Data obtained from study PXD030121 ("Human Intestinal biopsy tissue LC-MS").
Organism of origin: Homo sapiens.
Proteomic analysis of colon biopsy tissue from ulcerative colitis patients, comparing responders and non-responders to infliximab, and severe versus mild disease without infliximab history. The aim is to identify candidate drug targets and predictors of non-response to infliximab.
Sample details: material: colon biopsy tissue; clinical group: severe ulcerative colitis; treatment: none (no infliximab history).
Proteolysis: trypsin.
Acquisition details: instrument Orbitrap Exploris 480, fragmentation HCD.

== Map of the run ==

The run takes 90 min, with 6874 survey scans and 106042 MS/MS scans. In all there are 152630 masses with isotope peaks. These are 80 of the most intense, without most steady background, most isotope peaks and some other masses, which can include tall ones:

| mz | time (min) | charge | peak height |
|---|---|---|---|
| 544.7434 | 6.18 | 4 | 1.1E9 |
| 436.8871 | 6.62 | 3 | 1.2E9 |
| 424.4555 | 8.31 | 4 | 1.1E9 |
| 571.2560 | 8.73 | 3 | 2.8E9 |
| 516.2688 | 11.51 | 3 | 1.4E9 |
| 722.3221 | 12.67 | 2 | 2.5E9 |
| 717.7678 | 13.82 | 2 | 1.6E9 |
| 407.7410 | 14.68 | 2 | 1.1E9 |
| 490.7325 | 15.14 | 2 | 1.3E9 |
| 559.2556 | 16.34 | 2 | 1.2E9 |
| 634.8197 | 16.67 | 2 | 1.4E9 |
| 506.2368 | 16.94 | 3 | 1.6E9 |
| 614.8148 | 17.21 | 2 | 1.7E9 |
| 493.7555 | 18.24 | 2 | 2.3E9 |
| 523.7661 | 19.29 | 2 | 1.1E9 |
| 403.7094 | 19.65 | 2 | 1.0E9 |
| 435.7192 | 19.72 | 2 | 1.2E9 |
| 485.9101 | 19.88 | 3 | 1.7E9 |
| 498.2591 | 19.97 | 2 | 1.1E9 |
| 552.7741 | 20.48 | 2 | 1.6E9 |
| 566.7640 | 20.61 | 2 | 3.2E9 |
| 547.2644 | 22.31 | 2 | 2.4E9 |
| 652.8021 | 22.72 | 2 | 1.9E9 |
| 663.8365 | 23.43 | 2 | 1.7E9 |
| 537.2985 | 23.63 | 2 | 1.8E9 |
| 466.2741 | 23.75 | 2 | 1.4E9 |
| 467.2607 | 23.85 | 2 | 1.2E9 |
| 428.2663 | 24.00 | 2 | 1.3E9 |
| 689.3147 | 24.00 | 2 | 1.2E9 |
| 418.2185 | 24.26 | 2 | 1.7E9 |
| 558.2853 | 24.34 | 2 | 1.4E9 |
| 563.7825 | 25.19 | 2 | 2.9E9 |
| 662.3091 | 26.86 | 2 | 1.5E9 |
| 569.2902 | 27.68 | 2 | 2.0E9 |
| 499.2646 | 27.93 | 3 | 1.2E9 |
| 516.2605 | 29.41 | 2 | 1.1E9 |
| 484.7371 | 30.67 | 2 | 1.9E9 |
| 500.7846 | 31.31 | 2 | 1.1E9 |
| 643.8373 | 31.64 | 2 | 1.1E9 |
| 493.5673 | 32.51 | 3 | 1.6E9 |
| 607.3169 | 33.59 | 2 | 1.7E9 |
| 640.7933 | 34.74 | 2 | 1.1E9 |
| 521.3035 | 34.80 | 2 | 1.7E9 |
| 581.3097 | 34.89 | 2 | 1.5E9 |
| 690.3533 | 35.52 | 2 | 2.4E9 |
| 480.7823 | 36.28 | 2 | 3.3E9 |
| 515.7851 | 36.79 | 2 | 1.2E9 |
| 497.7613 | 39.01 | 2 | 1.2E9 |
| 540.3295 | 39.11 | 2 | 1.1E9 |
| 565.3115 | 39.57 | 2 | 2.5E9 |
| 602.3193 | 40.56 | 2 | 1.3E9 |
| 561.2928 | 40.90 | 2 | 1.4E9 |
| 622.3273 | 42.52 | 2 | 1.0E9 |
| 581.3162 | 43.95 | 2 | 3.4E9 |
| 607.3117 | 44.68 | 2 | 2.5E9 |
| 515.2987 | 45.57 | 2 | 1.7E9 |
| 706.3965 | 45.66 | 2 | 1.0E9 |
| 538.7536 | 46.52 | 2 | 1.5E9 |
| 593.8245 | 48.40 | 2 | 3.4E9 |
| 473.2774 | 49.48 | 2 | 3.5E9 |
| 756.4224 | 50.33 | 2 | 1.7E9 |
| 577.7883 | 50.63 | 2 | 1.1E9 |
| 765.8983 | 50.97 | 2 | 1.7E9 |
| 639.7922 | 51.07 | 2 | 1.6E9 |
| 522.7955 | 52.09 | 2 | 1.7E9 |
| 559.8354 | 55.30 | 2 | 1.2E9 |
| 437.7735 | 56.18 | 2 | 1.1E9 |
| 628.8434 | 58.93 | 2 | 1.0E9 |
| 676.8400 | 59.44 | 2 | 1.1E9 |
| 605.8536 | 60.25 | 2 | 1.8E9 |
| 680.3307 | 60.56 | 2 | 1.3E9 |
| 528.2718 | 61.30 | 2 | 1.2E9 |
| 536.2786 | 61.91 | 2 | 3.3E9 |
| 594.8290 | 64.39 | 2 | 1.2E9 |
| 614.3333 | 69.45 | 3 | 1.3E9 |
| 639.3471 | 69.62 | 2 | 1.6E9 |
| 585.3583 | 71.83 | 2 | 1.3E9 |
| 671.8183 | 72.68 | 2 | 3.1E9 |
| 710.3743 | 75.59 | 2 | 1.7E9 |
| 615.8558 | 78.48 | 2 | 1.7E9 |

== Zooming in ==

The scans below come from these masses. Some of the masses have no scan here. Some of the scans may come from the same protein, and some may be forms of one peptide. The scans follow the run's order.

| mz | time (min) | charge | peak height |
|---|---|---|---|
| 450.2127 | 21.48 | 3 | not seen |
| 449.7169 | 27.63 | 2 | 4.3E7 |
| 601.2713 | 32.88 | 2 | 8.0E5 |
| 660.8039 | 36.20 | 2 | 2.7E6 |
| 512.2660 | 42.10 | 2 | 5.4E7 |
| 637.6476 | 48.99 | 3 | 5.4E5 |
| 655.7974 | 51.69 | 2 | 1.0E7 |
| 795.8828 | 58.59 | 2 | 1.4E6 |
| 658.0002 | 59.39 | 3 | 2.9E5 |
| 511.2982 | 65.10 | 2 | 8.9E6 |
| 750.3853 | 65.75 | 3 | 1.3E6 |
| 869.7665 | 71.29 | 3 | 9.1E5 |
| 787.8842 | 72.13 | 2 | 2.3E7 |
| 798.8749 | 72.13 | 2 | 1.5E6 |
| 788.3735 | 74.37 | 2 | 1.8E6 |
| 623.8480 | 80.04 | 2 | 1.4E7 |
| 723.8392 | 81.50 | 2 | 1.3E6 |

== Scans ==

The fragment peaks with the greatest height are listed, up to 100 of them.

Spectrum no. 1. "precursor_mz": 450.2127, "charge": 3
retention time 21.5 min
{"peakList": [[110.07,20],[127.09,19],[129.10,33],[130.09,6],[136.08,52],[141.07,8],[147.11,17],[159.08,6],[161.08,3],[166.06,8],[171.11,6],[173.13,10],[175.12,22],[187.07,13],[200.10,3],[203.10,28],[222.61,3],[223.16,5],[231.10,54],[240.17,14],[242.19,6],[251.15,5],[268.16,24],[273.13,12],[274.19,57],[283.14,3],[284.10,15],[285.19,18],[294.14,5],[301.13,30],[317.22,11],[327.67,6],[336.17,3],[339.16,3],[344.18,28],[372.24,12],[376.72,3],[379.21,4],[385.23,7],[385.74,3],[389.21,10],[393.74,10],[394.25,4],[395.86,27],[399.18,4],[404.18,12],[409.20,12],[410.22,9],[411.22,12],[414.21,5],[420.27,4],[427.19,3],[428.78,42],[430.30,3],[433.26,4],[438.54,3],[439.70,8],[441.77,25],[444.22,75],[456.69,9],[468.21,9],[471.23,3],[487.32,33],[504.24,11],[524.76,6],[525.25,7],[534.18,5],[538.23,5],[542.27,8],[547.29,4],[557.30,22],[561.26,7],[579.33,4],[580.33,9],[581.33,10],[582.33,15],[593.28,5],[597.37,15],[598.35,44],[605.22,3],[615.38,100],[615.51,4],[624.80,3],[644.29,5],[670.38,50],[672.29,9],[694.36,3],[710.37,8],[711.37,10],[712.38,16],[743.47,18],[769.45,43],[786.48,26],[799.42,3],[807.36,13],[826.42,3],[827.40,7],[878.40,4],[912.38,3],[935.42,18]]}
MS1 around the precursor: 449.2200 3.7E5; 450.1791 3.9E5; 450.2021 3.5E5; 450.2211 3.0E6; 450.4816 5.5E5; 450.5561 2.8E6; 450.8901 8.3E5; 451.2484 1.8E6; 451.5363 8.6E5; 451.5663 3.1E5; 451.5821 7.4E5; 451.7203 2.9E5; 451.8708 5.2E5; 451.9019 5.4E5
Fragment matches:
- y1 +R, 175.12
- y2 +V, 274.19
- y3 +D, 389.21
- y4 +D, 504.24
- y5 +G, 561.26
- y6 +T[Dehydrated], 644.29
- y7 +Y, 807.36
- y7++, 404.18
- y8 +A, 878.40
- y8++, 439.70
- y9 +G, 935.42
- y9++, 468.21
- y10++ +L, 524.76
- y11++ +H, 593.28
- y11+++, 395.86
- b2 +YH, 301.13
- b3 +L, 414.21
- b4 +G, 471.23
- b5 +A, 542.27
- b10++, 538.23
- a2, 273.13
- prec-H2O+++, 444.22
- HLGA internal, 379.21
- immonium H, 110.07
- immonium Y, 136.08
- y10++ M+1, 525.25
Plausible peptides:
1. YHLGAYT[Dehydrated]GDDVR [90%]
Source protein: Tryptase beta-2 (TPSB2, P20231) (or a close relative)

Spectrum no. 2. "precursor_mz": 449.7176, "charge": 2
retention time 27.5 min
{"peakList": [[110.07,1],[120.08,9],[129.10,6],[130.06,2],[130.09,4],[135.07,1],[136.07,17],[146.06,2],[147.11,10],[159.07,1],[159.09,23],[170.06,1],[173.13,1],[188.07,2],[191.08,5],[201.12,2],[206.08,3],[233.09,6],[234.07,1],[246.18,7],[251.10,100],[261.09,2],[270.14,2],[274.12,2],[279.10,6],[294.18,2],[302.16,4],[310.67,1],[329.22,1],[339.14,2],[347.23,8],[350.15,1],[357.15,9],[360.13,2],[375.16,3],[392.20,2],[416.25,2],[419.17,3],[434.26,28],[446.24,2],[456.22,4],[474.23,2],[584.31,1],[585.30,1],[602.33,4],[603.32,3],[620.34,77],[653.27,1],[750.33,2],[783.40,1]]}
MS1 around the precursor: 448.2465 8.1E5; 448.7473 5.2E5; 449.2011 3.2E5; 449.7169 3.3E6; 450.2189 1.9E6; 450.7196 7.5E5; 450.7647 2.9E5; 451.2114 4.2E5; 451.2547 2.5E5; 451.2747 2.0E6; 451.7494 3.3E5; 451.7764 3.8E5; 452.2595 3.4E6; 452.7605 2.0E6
Fragment matches:
- y1 +K, 147.11
- y2 +V, 246.18
- y3 +T, 347.23
- y4 +S, 434.26
- y5 +W, 620.34
- y5++, 310.67
- y6 +Y, 783.40
- y6++, 392.20
- b2 +DY, 279.10
- y1-H2O, 129.10
- y1-NH3, 130.09
- y3-H2O, 329.22
- y4-H2O, 416.25
- y5-H2O, 602.33
- y5-NH3, 603.32
- y5-NH3++, 302.16
- b2-H2O, 261.09
- a2, 251.10
- TV-CO internal, 173.13
- TV internal, 201.12
- WS internal, 274.12
- YW internal, 350.15
- WST-H2O internal, 357.15
- WST internal, 375.16
- WSTV internal, 474.23
- immonium Y, 136.07
- immonium W, 159.09
Plausible peptides:
1. DYWSTVK [99%]
Source protein: Apolipoprotein C-III (APOC3, P02656)

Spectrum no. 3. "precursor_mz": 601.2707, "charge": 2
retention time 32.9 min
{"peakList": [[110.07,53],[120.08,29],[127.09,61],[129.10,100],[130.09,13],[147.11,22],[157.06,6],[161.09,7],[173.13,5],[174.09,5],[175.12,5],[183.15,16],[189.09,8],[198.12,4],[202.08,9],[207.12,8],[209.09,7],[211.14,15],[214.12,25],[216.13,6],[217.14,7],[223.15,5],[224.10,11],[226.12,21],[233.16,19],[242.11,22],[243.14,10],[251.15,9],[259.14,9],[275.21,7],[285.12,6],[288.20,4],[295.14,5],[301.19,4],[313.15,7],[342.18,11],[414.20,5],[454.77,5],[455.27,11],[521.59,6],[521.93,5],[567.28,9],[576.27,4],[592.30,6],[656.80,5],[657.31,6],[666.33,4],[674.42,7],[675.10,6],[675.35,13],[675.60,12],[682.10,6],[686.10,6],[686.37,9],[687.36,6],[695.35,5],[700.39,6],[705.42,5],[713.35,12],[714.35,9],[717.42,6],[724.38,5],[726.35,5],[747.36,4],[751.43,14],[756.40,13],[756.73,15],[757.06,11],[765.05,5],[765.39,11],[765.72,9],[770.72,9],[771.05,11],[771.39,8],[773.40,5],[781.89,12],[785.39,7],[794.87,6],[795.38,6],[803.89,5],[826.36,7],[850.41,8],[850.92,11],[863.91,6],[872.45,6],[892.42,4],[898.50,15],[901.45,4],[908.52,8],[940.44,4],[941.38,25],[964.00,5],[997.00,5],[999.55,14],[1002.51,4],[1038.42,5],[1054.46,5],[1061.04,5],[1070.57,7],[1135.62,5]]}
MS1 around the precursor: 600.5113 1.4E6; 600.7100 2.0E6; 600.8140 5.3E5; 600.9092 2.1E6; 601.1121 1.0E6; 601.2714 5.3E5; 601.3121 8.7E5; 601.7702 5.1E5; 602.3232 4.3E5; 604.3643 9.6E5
Fragment matches:
- y1 +K, 147.11
- y7, 826.36
- y8 +D, 941.38
- y9 +L, 1054.46
- y1-H2O, 129.10
- y1-NH3, 130.09
- b9-NH3, 1038.42
- a2, 233.16
- immonium F, 120.08
Plausible peptides:
1. FLDNFDSSEK [80%]
2. something else [20%]
Source protein: Calcyphosin (CAPS, Q13938), if the peptide is right

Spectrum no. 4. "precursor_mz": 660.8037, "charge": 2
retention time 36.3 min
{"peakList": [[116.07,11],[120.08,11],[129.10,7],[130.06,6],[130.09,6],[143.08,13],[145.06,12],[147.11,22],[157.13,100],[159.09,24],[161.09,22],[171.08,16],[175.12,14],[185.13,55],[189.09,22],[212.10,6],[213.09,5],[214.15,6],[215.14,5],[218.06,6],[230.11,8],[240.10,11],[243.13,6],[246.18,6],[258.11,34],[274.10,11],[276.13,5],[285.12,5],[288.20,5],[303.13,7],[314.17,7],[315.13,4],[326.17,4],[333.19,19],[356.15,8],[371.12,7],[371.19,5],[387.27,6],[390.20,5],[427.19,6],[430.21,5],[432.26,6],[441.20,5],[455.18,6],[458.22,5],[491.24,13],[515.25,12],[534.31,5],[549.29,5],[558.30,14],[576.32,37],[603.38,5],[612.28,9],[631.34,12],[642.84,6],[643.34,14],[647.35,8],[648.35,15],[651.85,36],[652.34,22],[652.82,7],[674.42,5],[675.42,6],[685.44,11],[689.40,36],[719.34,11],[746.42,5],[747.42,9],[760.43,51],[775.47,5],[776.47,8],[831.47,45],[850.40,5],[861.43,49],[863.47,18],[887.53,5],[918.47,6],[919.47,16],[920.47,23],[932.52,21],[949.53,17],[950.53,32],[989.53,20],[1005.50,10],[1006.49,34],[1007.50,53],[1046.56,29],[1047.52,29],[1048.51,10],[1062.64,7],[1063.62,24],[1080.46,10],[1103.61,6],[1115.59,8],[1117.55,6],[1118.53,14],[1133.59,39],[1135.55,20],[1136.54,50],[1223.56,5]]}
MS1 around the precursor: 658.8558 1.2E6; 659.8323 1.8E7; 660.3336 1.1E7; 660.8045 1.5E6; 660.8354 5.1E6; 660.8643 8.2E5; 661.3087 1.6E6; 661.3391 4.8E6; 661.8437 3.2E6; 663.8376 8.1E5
Fragment matches:
- y1 +R, 175.12
- y2 +L, 288.20
- y3 +V, 387.27
- y5 +DE, 631.34
- y7 +TE, 861.43
- b2 +SG, 145.06
- b3 +E, 274.10
- y8-H2O++, 515.25
- immonium W, 159.09
Plausible peptides:
1. SGEWTEDEVLR [90%]
Source protein: Calcyphosin (CAPS, Q13938)
Apparently also in the isolation window: ALESGDVNTVWK, 2+, precursor 659.83. Ions: y1 147.11, b2 185.13, b3 314.17, y2 333.19, y3 432.26, b5 458.22, y5 647.35, y6 746.42, y8 918.47, y9 1005.50

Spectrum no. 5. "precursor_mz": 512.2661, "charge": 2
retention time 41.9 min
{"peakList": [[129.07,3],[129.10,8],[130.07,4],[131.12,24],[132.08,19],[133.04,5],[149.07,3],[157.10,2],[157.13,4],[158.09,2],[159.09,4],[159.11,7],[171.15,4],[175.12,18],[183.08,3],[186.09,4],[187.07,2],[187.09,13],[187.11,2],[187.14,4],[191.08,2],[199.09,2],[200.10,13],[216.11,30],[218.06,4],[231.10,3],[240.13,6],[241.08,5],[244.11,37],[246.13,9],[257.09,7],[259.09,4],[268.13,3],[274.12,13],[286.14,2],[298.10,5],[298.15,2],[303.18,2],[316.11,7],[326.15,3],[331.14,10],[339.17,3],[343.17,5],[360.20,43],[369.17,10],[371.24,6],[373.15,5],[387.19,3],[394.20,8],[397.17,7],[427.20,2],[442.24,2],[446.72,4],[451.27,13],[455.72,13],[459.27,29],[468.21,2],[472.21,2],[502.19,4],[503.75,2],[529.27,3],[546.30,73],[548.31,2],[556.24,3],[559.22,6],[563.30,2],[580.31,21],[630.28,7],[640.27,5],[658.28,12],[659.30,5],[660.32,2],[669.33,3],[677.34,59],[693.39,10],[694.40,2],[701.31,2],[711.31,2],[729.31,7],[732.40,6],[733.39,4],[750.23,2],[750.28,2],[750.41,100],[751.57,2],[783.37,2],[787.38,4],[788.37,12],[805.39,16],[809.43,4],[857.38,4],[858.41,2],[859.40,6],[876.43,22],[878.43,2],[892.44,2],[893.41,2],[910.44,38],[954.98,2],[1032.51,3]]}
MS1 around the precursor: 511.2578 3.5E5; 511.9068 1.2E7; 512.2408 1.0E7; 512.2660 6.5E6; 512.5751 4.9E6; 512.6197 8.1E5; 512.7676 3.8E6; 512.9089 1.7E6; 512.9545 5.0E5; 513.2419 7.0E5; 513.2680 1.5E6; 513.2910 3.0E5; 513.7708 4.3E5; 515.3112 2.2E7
Fragment matches:
- y1 +R, 175.12
- y3 +YI, 451.27
- y4 +E, 580.31
- y5 +L, 693.39
- y6 +G, 750.41
- y7 +C[Carbamidomethyl], 910.44
- y7++, 455.72
- b2 +LC[Carbamidomethyl], 274.12
- b3 +G, 331.14
- y1-NH3, 158.09
- y6-H2O, 732.40
- y7-H2O, 892.44
- y7-NH3, 893.41
- y7-H2O++, 446.72
- a2, 246.13
- prec-NH3++, 503.75
- immonium C(cam), 133.04
Plausible peptides:
1. LC[Carbamidomethyl]GLEYIR [99%]
Source protein: Insulin-like peptide INSL5 (INSL5, Q9Y5Q6)
Apparently also in the isolation window: GWEEGVAQMSVGQR, 3+, precursor 511.91. Ions: b2 244.11, y3 360.20, b3 373.15, y4 459.27, b4 502.19, y5 546.30, b5 559.22, b6 658.28, y6 677.34, b7 729.31, y7 805.39, y8 876.43

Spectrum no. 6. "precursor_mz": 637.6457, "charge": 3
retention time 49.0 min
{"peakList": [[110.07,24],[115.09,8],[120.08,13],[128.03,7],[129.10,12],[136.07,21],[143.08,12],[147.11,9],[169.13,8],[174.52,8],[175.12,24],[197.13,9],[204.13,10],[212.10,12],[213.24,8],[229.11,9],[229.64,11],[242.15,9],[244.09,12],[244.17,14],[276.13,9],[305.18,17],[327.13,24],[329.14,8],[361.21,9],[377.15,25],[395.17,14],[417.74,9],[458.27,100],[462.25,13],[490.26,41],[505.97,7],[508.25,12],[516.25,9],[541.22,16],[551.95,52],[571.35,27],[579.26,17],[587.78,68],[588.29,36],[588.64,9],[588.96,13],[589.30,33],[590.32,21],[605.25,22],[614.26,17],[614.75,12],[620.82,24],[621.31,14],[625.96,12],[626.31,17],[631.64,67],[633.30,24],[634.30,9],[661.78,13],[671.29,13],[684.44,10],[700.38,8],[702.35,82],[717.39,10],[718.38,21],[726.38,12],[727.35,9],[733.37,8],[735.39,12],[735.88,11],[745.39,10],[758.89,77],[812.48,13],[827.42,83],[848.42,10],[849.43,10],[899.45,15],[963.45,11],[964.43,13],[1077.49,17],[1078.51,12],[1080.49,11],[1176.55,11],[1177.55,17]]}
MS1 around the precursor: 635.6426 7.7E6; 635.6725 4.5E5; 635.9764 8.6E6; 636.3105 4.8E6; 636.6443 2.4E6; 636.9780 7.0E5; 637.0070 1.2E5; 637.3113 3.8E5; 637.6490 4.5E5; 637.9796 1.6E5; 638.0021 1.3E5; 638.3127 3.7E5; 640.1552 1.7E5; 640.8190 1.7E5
Fragment matches:
- y1 +R, 175.12
- y4 +PVS, 458.27
- y4++, 229.64
- y5 +L, 571.35
- y6 +L, 684.44
- y7 +Q, 812.48
- y10++ +YQD[Cation:Na], 620.82
- y11++ +Y, 702.35
- y12++ +L, 758.89
- y13++ +H, 827.42
- y13+++, 551.95
- b3 +EQH, 395.17
- b4 +L, 508.25
- b9++, 614.26
- b11++ +LL, 727.35
- b3-H2O, 377.15
- b8-H2O++, 541.22
- b9-H2O++, 605.25
- b10-H2O++, 661.78
- prec-H2O+++, 631.64
- PV-CO internal, 169.13
- PV internal, 197.13
- QL internal, 242.15
- immonium H, 110.07
- immonium Y, 136.07
Plausible peptides:
1. EQHLYYQDQLLPVSR, carrying a sodium ion in place of a proton (+21.982 Da) at an undetermined site [90%]
Source protein: Tryptase beta-2 (TPSB2, P20231) (or a close relative)

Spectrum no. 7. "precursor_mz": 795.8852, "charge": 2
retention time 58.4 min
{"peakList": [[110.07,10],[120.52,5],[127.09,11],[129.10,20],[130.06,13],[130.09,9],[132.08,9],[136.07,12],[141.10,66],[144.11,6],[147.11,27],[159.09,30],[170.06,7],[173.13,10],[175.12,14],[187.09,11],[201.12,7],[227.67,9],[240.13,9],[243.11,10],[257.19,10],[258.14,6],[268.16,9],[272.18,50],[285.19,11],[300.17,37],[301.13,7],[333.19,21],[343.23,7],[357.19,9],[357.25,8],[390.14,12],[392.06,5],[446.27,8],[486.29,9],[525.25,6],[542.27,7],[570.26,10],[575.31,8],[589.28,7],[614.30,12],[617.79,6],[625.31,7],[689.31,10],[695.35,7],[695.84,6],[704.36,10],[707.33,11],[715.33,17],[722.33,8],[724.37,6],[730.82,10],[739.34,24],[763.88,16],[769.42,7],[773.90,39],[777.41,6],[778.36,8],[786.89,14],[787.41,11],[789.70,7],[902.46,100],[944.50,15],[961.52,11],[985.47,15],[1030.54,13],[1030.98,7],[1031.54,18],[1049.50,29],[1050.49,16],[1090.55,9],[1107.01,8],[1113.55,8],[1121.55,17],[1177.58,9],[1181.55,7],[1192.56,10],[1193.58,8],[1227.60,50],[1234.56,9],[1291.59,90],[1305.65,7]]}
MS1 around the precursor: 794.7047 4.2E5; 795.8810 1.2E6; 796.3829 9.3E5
Fragment matches:
- y1 +K, 147.11
- y2 +W, 333.19
- y3 +L, 446.27
- y4 +E, 575.31
- y5 +E, 704.36
- y7 +PT, 902.46
- y8 +M[Oxidation], 1049.50
- y8++, 525.25
- y9++ +Q, 589.28
- y10 +G, 1234.56
- y10++, 617.79
- y11 +G, 1291.59
- y12++ +W, 739.34
- b2 +LW, 300.17
- b3 +G, 357.19
- b5 +GQ, 542.27
- b6 +M[Oxidation], 689.31
- y1-H2O, 129.10
- y1-NH3, 130.09
- y6-H2O, 787.41
- y9-CH4SO, 1113.55
- y11-CH4SO, 1227.60
- y12-NH3++, 730.82
- b6-CH4SO, 625.31
- a2, 272.18
- prec-CH4SO++, 763.88
- prec-H2O++, 786.89
- GGQ internal, 243.11
- WGG internal, 301.13
- GGQM[Oxidation] internal, 390.14
- immonium W, 159.09
Plausible peptides:
1. LWGGQM[Oxidation]PTEELWK [99%]
Source protein: Insulin-like peptide INSL5 (INSL5, Q9Y5Q6)

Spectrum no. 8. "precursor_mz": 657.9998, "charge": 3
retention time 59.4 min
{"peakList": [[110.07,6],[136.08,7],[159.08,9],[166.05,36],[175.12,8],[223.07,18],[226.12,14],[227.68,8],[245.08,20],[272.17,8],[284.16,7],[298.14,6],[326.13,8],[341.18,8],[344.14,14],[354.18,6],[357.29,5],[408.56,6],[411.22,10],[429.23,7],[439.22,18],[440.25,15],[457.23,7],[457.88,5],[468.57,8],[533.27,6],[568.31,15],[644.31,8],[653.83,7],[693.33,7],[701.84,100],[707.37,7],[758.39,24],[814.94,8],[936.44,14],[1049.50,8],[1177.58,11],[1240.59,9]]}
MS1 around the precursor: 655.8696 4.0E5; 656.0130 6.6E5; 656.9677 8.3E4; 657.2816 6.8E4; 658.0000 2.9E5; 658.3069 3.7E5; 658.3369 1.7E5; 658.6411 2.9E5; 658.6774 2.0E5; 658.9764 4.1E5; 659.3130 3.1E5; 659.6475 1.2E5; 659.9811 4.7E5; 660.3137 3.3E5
Fragment matches:
- y1 +R, 175.12
- y2 +P, 272.17
- y5 +FC[Carbamidomethyl]K, 707.37
- y7 +ND, 936.44
- y9 +QL, 1177.58
- y11++ +PQ, 701.84
- y12++ +L, 758.39
- y13++ +L, 814.94
- b2 +ED, 245.08
- b3 +V, 344.14
- b4 +L, 457.23
- y10-H2O++, 644.31
- y11-NH3++, 693.33
- b3-H2O, 326.13
- b4-H2O, 439.22
- a4, 429.23
- PQ internal, 226.12
- PQQ internal, 354.18
Plausible peptides:
1. EDVLLPQQLNDFC[Carbamidomethyl]KPR [99%]
Source protein: Secretion-regulating guanine nucleotide exchange factor (SERGEF, Q9UGK8)

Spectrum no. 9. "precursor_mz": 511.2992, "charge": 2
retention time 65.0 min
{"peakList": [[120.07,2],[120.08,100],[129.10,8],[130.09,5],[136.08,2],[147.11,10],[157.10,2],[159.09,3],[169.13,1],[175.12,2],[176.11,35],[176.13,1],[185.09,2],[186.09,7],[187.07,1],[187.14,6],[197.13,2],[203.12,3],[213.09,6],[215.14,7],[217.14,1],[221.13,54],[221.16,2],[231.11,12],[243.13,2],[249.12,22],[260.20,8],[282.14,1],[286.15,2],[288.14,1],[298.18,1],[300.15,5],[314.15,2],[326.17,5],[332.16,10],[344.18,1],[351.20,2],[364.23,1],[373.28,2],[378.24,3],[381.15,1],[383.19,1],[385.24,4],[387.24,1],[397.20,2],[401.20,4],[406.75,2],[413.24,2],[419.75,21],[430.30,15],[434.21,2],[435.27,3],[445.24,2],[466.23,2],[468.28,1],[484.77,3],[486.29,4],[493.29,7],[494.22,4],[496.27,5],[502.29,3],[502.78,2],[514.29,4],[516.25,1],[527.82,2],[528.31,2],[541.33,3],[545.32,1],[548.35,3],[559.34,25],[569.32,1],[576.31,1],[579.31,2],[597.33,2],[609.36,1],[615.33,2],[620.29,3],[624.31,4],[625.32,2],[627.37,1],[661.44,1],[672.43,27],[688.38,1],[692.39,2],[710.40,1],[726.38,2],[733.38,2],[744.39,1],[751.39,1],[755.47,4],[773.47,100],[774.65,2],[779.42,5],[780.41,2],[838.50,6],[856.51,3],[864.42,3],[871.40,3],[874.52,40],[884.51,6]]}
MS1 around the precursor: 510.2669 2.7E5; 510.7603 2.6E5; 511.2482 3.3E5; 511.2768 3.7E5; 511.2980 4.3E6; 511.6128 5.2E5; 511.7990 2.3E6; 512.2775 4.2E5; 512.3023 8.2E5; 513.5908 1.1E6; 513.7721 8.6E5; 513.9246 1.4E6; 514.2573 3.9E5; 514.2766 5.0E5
Fragment matches:
- y1 +K, 147.11
- y2 +L, 260.20
- y3 +L, 373.28
- y4 +G, 430.30
- y5 +E, 559.34
- y6 +L, 672.43
- y7 +T, 773.47
- y7++, 387.24
- y8 +T, 874.52
- b2 +FT, 249.12
- y1-H2O, 129.10
- y1-NH3, 130.09
- y5-H2O, 541.33
- y7-H2O, 755.47
- y7-H2O++, 378.24
- y8-H2O, 856.51
- b2-H2O, 231.11
- b3-H2O, 332.16
- b4-H2O, 445.24
- b7-H2O, 744.39
- a2, 221.13
- prec-H2O++, 502.29
- prec-NH3++, 502.78
- EG internal, 187.07
- TL-CO internal, 187.14
- TL-H2O internal, 197.13
- TL internal, 215.14
- LE internal, 243.13
- LEG-H2O internal, 282.14
- LEG internal, 300.15
- TLE-H2O internal, 326.17
- TLE internal, 344.18
- TLEG internal, 401.20
- LEGL internal, 413.24
- immonium F, 120.08
Plausible peptides:
1. FTTLEGLLK [99%]
Source protein: Zinc finger protein ZPR1 (ZPR1, O75312)

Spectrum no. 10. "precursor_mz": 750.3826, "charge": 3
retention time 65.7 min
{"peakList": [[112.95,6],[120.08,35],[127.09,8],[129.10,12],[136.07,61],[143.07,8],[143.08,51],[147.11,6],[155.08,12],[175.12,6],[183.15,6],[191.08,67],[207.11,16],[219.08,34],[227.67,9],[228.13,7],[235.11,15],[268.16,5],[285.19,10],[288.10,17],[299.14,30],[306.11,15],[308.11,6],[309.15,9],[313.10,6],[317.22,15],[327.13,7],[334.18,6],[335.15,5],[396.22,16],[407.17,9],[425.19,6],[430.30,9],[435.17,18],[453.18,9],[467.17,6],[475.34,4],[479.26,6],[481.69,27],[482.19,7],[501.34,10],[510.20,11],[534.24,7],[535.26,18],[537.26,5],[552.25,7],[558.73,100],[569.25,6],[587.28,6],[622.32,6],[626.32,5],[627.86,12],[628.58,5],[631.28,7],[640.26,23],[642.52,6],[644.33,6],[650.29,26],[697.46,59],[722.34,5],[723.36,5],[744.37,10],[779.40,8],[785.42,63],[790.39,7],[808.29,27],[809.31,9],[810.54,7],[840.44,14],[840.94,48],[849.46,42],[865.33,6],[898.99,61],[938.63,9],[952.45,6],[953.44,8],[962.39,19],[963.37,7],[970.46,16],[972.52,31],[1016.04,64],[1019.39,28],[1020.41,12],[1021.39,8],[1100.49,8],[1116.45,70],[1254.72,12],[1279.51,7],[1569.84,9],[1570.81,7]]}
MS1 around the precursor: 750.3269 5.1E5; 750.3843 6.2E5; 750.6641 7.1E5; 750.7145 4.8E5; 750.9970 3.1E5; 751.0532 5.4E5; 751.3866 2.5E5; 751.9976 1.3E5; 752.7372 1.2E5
Fragment matches:
- y1 +K, 147.11
- y3 +GL, 317.22
- y4 +L, 430.30
- y5 +A, 501.34
- y7 +PV, 697.46
- y8 +I, 810.54
- y9 +K, 938.63
- y12 +SND, 1254.72
- y12++, 627.86
- y15 +GEE, 1569.84
- y15++, 785.42
- y16++ +Q, 849.46
- y17++ +V, 898.99
- y18++ +F, 972.52
- y19++ +S, 1016.04
- b2 +SM, 219.08
- b3 +S, 306.11
- b4 +F, 453.18
- b5 +V, 552.25
- y1-H2O, 129.10
- y16-H2O++, 840.44
- y16-NH3++, 840.94
- b3-H2O, 288.10
- b4-H2O, 435.17
- b5-H2O, 534.24
- a2, 191.08
- a4, 425.19
- prec-H2O+++, 744.37
- SF-CO internal, 207.11
- VQ internal, 228.13
- SF internal, 235.11
- PVA internal, 268.16
- SFV internal, 334.18
- immonium F, 120.08
Plausible peptides:
1. SMSFVQGEESNDKIPVALGLK [99%]
Source protein: Interleukin-1 beta (IL1B, P01584)

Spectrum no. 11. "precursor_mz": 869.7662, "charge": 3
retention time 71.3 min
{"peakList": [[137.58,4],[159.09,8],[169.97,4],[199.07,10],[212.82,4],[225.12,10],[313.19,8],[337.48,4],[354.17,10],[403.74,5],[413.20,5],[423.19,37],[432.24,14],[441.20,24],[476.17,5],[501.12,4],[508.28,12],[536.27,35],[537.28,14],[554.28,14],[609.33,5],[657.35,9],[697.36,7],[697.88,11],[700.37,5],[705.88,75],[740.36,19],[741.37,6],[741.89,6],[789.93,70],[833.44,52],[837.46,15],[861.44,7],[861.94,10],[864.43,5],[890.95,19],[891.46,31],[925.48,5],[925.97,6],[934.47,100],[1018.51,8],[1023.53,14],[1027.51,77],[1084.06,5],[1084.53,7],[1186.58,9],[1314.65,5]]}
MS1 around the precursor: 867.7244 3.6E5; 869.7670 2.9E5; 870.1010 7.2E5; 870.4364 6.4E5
Fragment matches:
- y7++, 403.74
- y8++ +G, 432.24
- y13++, 657.35
- y14++ +P, 705.88
- y16++ +PA, 789.93
- y17++ +S, 833.44
- y18++ +D, 890.95
- y19++ +S, 934.47
- y20++ +W, 1027.51
- y21++ +L, 1084.06
- b2 +[Gln->pyro-Glu]-QL, 225.12
- b3 +E, 354.17
- b4 +S, 441.20
- b5 +L, 554.28
- b6 +W, 740.36
- y14-NH3++, 697.36
- y19-H2O++, 925.48
- y19-NH3++, 925.97
- y20-H2O++, 1018.51
- b4-H2O, 423.19
- b5-H2O, 536.27
- a4, 413.20
- WSDS internal, 476.17
- immonium W, 159.09
- y18++ M+1, 891.46
Plausible peptides:
1. [Gln->pyro-Glu]-QLESLWSDSPAPPGPQAGPPSRPPR [99%]
Source protein: RelA-associated inhibitor (PPP1R13L, Q8WUF5)

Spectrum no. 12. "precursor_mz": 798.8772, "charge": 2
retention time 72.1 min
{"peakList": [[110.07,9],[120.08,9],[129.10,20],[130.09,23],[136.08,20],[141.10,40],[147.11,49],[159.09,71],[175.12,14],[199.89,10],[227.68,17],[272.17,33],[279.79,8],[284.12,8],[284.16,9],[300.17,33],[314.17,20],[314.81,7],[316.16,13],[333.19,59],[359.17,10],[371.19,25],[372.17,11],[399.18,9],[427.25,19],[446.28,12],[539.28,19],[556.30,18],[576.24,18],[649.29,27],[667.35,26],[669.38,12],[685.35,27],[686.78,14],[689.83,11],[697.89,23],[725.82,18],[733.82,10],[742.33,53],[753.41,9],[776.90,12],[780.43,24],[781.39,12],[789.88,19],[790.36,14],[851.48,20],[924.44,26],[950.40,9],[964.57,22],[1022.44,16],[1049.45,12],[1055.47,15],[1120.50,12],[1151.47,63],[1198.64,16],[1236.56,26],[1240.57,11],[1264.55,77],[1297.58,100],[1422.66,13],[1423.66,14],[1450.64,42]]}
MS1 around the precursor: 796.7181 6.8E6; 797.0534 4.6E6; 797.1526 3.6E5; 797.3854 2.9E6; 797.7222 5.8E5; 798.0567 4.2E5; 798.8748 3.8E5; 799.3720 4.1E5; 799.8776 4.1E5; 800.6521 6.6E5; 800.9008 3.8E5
Against scan 7, this peptide measures about 5.98 Da heavier. Shared peaks include that scan's b2, y1, y2 and y3. Moved by the same mass, divided by the ion's charge: that scan's y8 to 1055.47, y10 to 1240.57, y11 to 1297.58, y12++ to 742.33.
Fragment matches:
- y1 +K, 147.11
- y2 +W, 333.19
- y3 +L, 446.28
- y7, 924.44
- y8 +M, 1055.47
- y10 +GQ, 1240.57
- y11 +G, 1297.58
- y11++, 649.29
- y12++ +W, 742.33
- b2 +LW, 300.17
- b9, 1022.44
- b10 +E, 1151.47
- b11 +L, 1264.55
- b12 +W, 1450.64
- y1-H2O, 129.10
- y1-NH3, 130.09
- y2-NH3, 316.16
- y12-NH3++, 733.82
- a2, 272.17
- a11, 1236.56
- prec-H2O++, 789.88
- prec-NH3++, 790.36
- immonium W, 159.09
Plausible peptides:
1. LWGGQMPTEELWK, carrying a sodium ion in place of a proton (+21.982 Da) at an undetermined site [90%]
Source protein: Insulin-like peptide INSL5 (INSL5, Q9Y5Q6)

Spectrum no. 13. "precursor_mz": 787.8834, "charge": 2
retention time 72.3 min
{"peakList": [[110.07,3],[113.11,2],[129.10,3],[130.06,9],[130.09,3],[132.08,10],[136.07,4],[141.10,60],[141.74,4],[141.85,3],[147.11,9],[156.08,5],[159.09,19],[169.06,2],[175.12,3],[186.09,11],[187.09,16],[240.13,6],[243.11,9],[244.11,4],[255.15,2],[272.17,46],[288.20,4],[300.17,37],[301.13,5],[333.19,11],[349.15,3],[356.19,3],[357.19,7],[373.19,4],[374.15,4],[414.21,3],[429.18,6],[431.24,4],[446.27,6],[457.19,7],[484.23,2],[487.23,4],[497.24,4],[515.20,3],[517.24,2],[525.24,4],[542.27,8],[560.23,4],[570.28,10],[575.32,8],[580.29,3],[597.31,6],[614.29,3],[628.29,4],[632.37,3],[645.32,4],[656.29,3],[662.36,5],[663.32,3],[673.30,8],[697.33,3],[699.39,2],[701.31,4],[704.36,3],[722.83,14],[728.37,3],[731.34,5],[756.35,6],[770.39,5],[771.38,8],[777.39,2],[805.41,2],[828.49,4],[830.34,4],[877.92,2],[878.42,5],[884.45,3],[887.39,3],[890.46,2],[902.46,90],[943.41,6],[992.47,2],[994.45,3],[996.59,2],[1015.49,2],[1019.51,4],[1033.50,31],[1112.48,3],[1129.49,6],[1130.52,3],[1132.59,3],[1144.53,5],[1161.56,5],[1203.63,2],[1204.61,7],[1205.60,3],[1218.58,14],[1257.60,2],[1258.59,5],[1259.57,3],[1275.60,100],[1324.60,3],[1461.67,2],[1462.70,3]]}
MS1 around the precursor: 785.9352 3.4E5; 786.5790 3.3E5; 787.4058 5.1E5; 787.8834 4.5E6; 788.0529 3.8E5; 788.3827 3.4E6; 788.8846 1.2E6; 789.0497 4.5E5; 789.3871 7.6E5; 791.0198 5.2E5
Relative to scan 7, the neutral mass is about 16.00 Da lighter. Shared peaks include scan 7's b3, b5, y1, y2, y3, y4, y5 and y7. Shifted by that mass, divided by the ion's charge: that scan's b6 to 673.30, y8 to 1033.50, y10 to 1218.58, y11 to 1275.60, y12++ to 731.34.
Fragment matches:
- y1 +K, 147.11
- y2 +W, 333.19
- y3 +L, 446.27
- y4 +E, 575.32
- y5 +E, 704.36
- y6 +T, 805.41
- y7 +P, 902.46
- y8 +M, 1033.50
- y9 +Q, 1161.56
- y10 +G, 1218.58
- y11 +G, 1275.60
- y12 +W, 1461.67
- y12++, 731.34
- b2 +LW, 300.17
- b3 +G, 357.19
- b4 +G, 414.21
- b5 +Q, 542.27
- b6 +M, 673.30
- b10, 1129.49
- y1-H2O, 129.10
- y1-NH3, 130.09
- y7-H2O, 884.45
- y8-H2O, 1015.49
- y9-NH3, 1144.53
- y11-H2O, 1257.60
- y12-NH3++, 722.83
- b5-NH3, 525.24
- b6-NH3, 656.29
- a2, 272.17
- a6, 645.32
- GQ internal, 186.09
- GGQ internal, 243.11
- WG internal, 244.11
- WGG internal, 301.13
- GGQM internal, 374.15
- WGGQ internal, 429.18
- PTEE internal, 457.19
- PTEEL internal, 570.28
- PTEELW internal, 756.35
- immonium W, 159.09
Plausible peptides:
1. LWGGQMPTEELWK [99%]
Source protein: Insulin-like peptide INSL5 (INSL5, Q9Y5Q6)
Apparently also in the isolation window: MIQALELDPNLYR, 2+, precursor 788.41. Ions: y1 175.12, b3 373.19, y5 662.36, y6 777.39, y8 1019.51, y9 1132.59, y10 1203.63

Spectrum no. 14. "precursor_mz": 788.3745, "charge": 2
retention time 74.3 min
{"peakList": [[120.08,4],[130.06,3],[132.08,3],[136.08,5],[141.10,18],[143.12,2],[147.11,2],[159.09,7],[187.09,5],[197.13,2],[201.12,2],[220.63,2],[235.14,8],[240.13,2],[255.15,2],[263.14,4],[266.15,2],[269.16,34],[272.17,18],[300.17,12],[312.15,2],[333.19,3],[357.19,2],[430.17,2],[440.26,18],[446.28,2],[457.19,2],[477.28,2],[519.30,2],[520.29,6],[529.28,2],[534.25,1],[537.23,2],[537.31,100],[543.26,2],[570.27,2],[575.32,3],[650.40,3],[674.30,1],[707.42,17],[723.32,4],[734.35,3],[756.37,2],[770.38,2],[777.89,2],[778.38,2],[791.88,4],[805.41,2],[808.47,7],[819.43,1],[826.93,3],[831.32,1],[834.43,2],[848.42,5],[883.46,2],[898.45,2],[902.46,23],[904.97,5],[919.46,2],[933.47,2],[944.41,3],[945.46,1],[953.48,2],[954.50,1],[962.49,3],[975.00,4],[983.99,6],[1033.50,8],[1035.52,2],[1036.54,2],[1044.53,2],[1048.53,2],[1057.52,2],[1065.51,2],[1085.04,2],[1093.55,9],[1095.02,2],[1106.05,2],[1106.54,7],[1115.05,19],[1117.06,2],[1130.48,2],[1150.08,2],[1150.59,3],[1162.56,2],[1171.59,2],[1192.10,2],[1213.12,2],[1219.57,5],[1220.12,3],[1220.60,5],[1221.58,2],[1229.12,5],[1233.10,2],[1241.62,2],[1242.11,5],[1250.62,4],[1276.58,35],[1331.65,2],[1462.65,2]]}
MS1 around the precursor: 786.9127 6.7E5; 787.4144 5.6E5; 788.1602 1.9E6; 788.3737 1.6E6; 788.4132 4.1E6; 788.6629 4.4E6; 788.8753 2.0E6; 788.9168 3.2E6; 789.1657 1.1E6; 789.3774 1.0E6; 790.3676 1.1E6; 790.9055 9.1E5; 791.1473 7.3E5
Against scan 13, the neutral mass is about 0.98 Da heavier. Recurring here: scan 13's b3, y1, y2, y3, y4, y6, y7 and y8. Shifted by that mass: that scan's b5 to 543.26, b6 to 674.30, b10 to 1130.48, y9 to 1162.56, y10 to 1219.57.
Fragment matches:
- y1 +K, 147.11
- y2 +W, 333.19
- y3 +L, 446.28
- y4 +E, 575.32
- y6 +TE, 805.41
- y7 +P, 902.46
- y8 +M, 1033.50
- y9 +Q[Deamidated], 1162.56
- y10 +G, 1219.57
- y11 +G, 1276.58
- y12 +W, 1462.65
- b2 +LW, 300.17
- b3 +G, 357.19
- b5 +GQ[Deamidated], 543.26
- b6 +M, 674.30
- b10, 1130.48
- y12-NH3++, 723.32
- a2, 272.17
- PTEE internal, 457.19
- PTEEL internal, 570.27
- immonium W, 159.09
Plausible peptides:
1. LWGGQ[Deamidated]MPTEELWK [99%]
Source protein: Insulin-like peptide INSL5 (INSL5, Q9Y5Q6)

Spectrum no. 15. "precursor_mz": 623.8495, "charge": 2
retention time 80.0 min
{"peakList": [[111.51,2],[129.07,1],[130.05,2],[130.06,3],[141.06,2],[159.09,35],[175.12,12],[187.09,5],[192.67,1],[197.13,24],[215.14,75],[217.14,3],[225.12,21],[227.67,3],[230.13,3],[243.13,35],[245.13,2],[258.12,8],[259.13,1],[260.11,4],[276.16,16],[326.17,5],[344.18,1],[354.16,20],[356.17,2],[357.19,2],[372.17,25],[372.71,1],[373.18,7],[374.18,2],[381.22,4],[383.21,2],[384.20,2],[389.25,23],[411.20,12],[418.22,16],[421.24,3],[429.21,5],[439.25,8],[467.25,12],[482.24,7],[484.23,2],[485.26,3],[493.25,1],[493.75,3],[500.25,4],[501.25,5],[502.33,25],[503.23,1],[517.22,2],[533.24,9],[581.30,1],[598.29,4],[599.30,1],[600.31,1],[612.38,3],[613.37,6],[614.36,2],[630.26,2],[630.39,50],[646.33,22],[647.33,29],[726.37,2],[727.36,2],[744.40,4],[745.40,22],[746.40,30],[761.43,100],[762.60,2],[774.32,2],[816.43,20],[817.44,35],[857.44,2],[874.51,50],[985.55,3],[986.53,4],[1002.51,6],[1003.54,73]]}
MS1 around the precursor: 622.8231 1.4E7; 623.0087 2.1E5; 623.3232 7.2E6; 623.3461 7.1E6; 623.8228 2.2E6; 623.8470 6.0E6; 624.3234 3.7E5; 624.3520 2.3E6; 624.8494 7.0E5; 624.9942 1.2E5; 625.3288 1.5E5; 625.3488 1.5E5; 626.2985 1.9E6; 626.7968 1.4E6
Fragment matches: -
Plausible peptides: no peptide assigned

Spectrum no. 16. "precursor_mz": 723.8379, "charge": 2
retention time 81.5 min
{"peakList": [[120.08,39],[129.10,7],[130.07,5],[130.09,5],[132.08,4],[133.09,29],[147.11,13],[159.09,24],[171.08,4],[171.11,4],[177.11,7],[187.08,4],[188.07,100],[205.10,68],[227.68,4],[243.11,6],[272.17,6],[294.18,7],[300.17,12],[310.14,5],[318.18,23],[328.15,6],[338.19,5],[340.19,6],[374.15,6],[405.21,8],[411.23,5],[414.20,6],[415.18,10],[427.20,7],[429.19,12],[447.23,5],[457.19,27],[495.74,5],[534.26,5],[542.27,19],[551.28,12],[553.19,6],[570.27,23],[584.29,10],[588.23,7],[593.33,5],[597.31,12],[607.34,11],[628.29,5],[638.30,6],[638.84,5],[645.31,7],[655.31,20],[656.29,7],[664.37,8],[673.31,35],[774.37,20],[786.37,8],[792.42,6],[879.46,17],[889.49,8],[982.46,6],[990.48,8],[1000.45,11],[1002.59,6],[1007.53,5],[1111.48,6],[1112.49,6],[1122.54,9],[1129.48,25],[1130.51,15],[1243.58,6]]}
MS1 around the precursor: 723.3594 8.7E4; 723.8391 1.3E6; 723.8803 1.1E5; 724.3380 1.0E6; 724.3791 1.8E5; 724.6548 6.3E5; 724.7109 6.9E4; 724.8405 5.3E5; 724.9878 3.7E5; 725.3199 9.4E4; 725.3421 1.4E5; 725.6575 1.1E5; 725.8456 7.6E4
Relative to scan 13, the neutral mass is about 128.09 Da lighter. Shared peaks include scan 13's b2, b5, b6 and b10. Shifted by that mass: scan 13's y2 to 205.10 (y1 here), y3 to 318.18 (y2 here), y4 to 447.23 (y3 here), y7 to 774.37 (y6 here).
Fragment matches:
- y1 +W, 205.10
- y2 +L, 318.18
- y3 +E, 447.23
- y6 +PTE, 774.37
- b2 +LW, 300.17
- b5 +GGQ, 542.27
- b6 +M, 673.31
- b9 +PTE, 1000.45
- b10 +E, 1129.48
- y1-H2O, 187.08
- b6-H2O, 655.31
- b6-NH3, 656.29
- b9-H2O, 982.46
- b10-H2O, 1111.48
- b10-NH3, 1112.49
- a2, 272.17
- GGQ internal, 243.11
- PTE-H2O internal, 310.14
- PTE internal, 328.15
- GGQM internal, 374.15
- WGGQ internal, 429.19
- PTEEL internal, 570.27
- immonium W, 159.09
Plausible peptides:
1. LWGGQMPTEELW [99%]
Source protein: Insulin-like peptide INSL5 (INSL5, Q9Y5Q6)

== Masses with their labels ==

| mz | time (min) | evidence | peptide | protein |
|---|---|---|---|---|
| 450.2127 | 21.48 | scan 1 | YHLGAYT[Dehydrated]GDDVR | TPSB2 (or a close relative) |
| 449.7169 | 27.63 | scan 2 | DYWSTVK | APOC3 |
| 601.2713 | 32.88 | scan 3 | FLDNFDSSEK (uncertain) | CAPS, if the peptide is right |
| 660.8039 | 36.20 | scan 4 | SGEWTEDEVLR | CAPS |
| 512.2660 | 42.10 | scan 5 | LC[Carbamidomethyl]GLEYIR | INSL5 |
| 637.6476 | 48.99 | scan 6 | EQHLYYQDQLLPVSR plus a sodium ion in place of a proton (+21.982 Da), site not determined | TPSB2 (or a close relative) |
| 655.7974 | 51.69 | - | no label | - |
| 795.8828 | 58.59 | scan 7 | LWGGQM[Oxidation]PTEELWK | INSL5 |
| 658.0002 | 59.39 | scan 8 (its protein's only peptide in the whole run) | EDVLLPQQLNDFC[Carbamidomethyl]KPR | SERGEF (rests on one peptide) |
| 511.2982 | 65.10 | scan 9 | FTTLEGLLK | ZPR1 |
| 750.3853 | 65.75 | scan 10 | SMSFVQGEESNDKIPVALGLK | IL1B |
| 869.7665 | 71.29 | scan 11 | [Gln->pyro-Glu]-QLESLWSDSPAPPGPQAGPPSRPPR | PPP1R13L |
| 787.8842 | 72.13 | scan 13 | LWGGQMPTEELWK | INSL5 |
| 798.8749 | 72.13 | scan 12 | LWGGQMPTEELWK plus a sodium ion in place of a proton (+21.982 Da), site not determined | INSL5 |
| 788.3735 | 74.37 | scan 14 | LWGGQ[Deamidated]MPTEELWK | INSL5 |
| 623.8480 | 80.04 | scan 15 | no label | - |
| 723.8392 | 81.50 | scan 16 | LWGGQMPTEELW | INSL5 |

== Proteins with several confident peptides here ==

- Scans 1 and 6: 2 peptides of Tryptase beta-2 (TPSB2, P20231). These scans cover residues 92-106 and 192-203 of its 275 residues. Each could also come from a close relative.
- Scans 5, 7, 12, 13, 14 and 16: 3 peptides of Insulin-like peptide INSL5 (INSL5, Q9Y5Q6). These scans cover residues 28-35 and 93-105 of its 135 residues.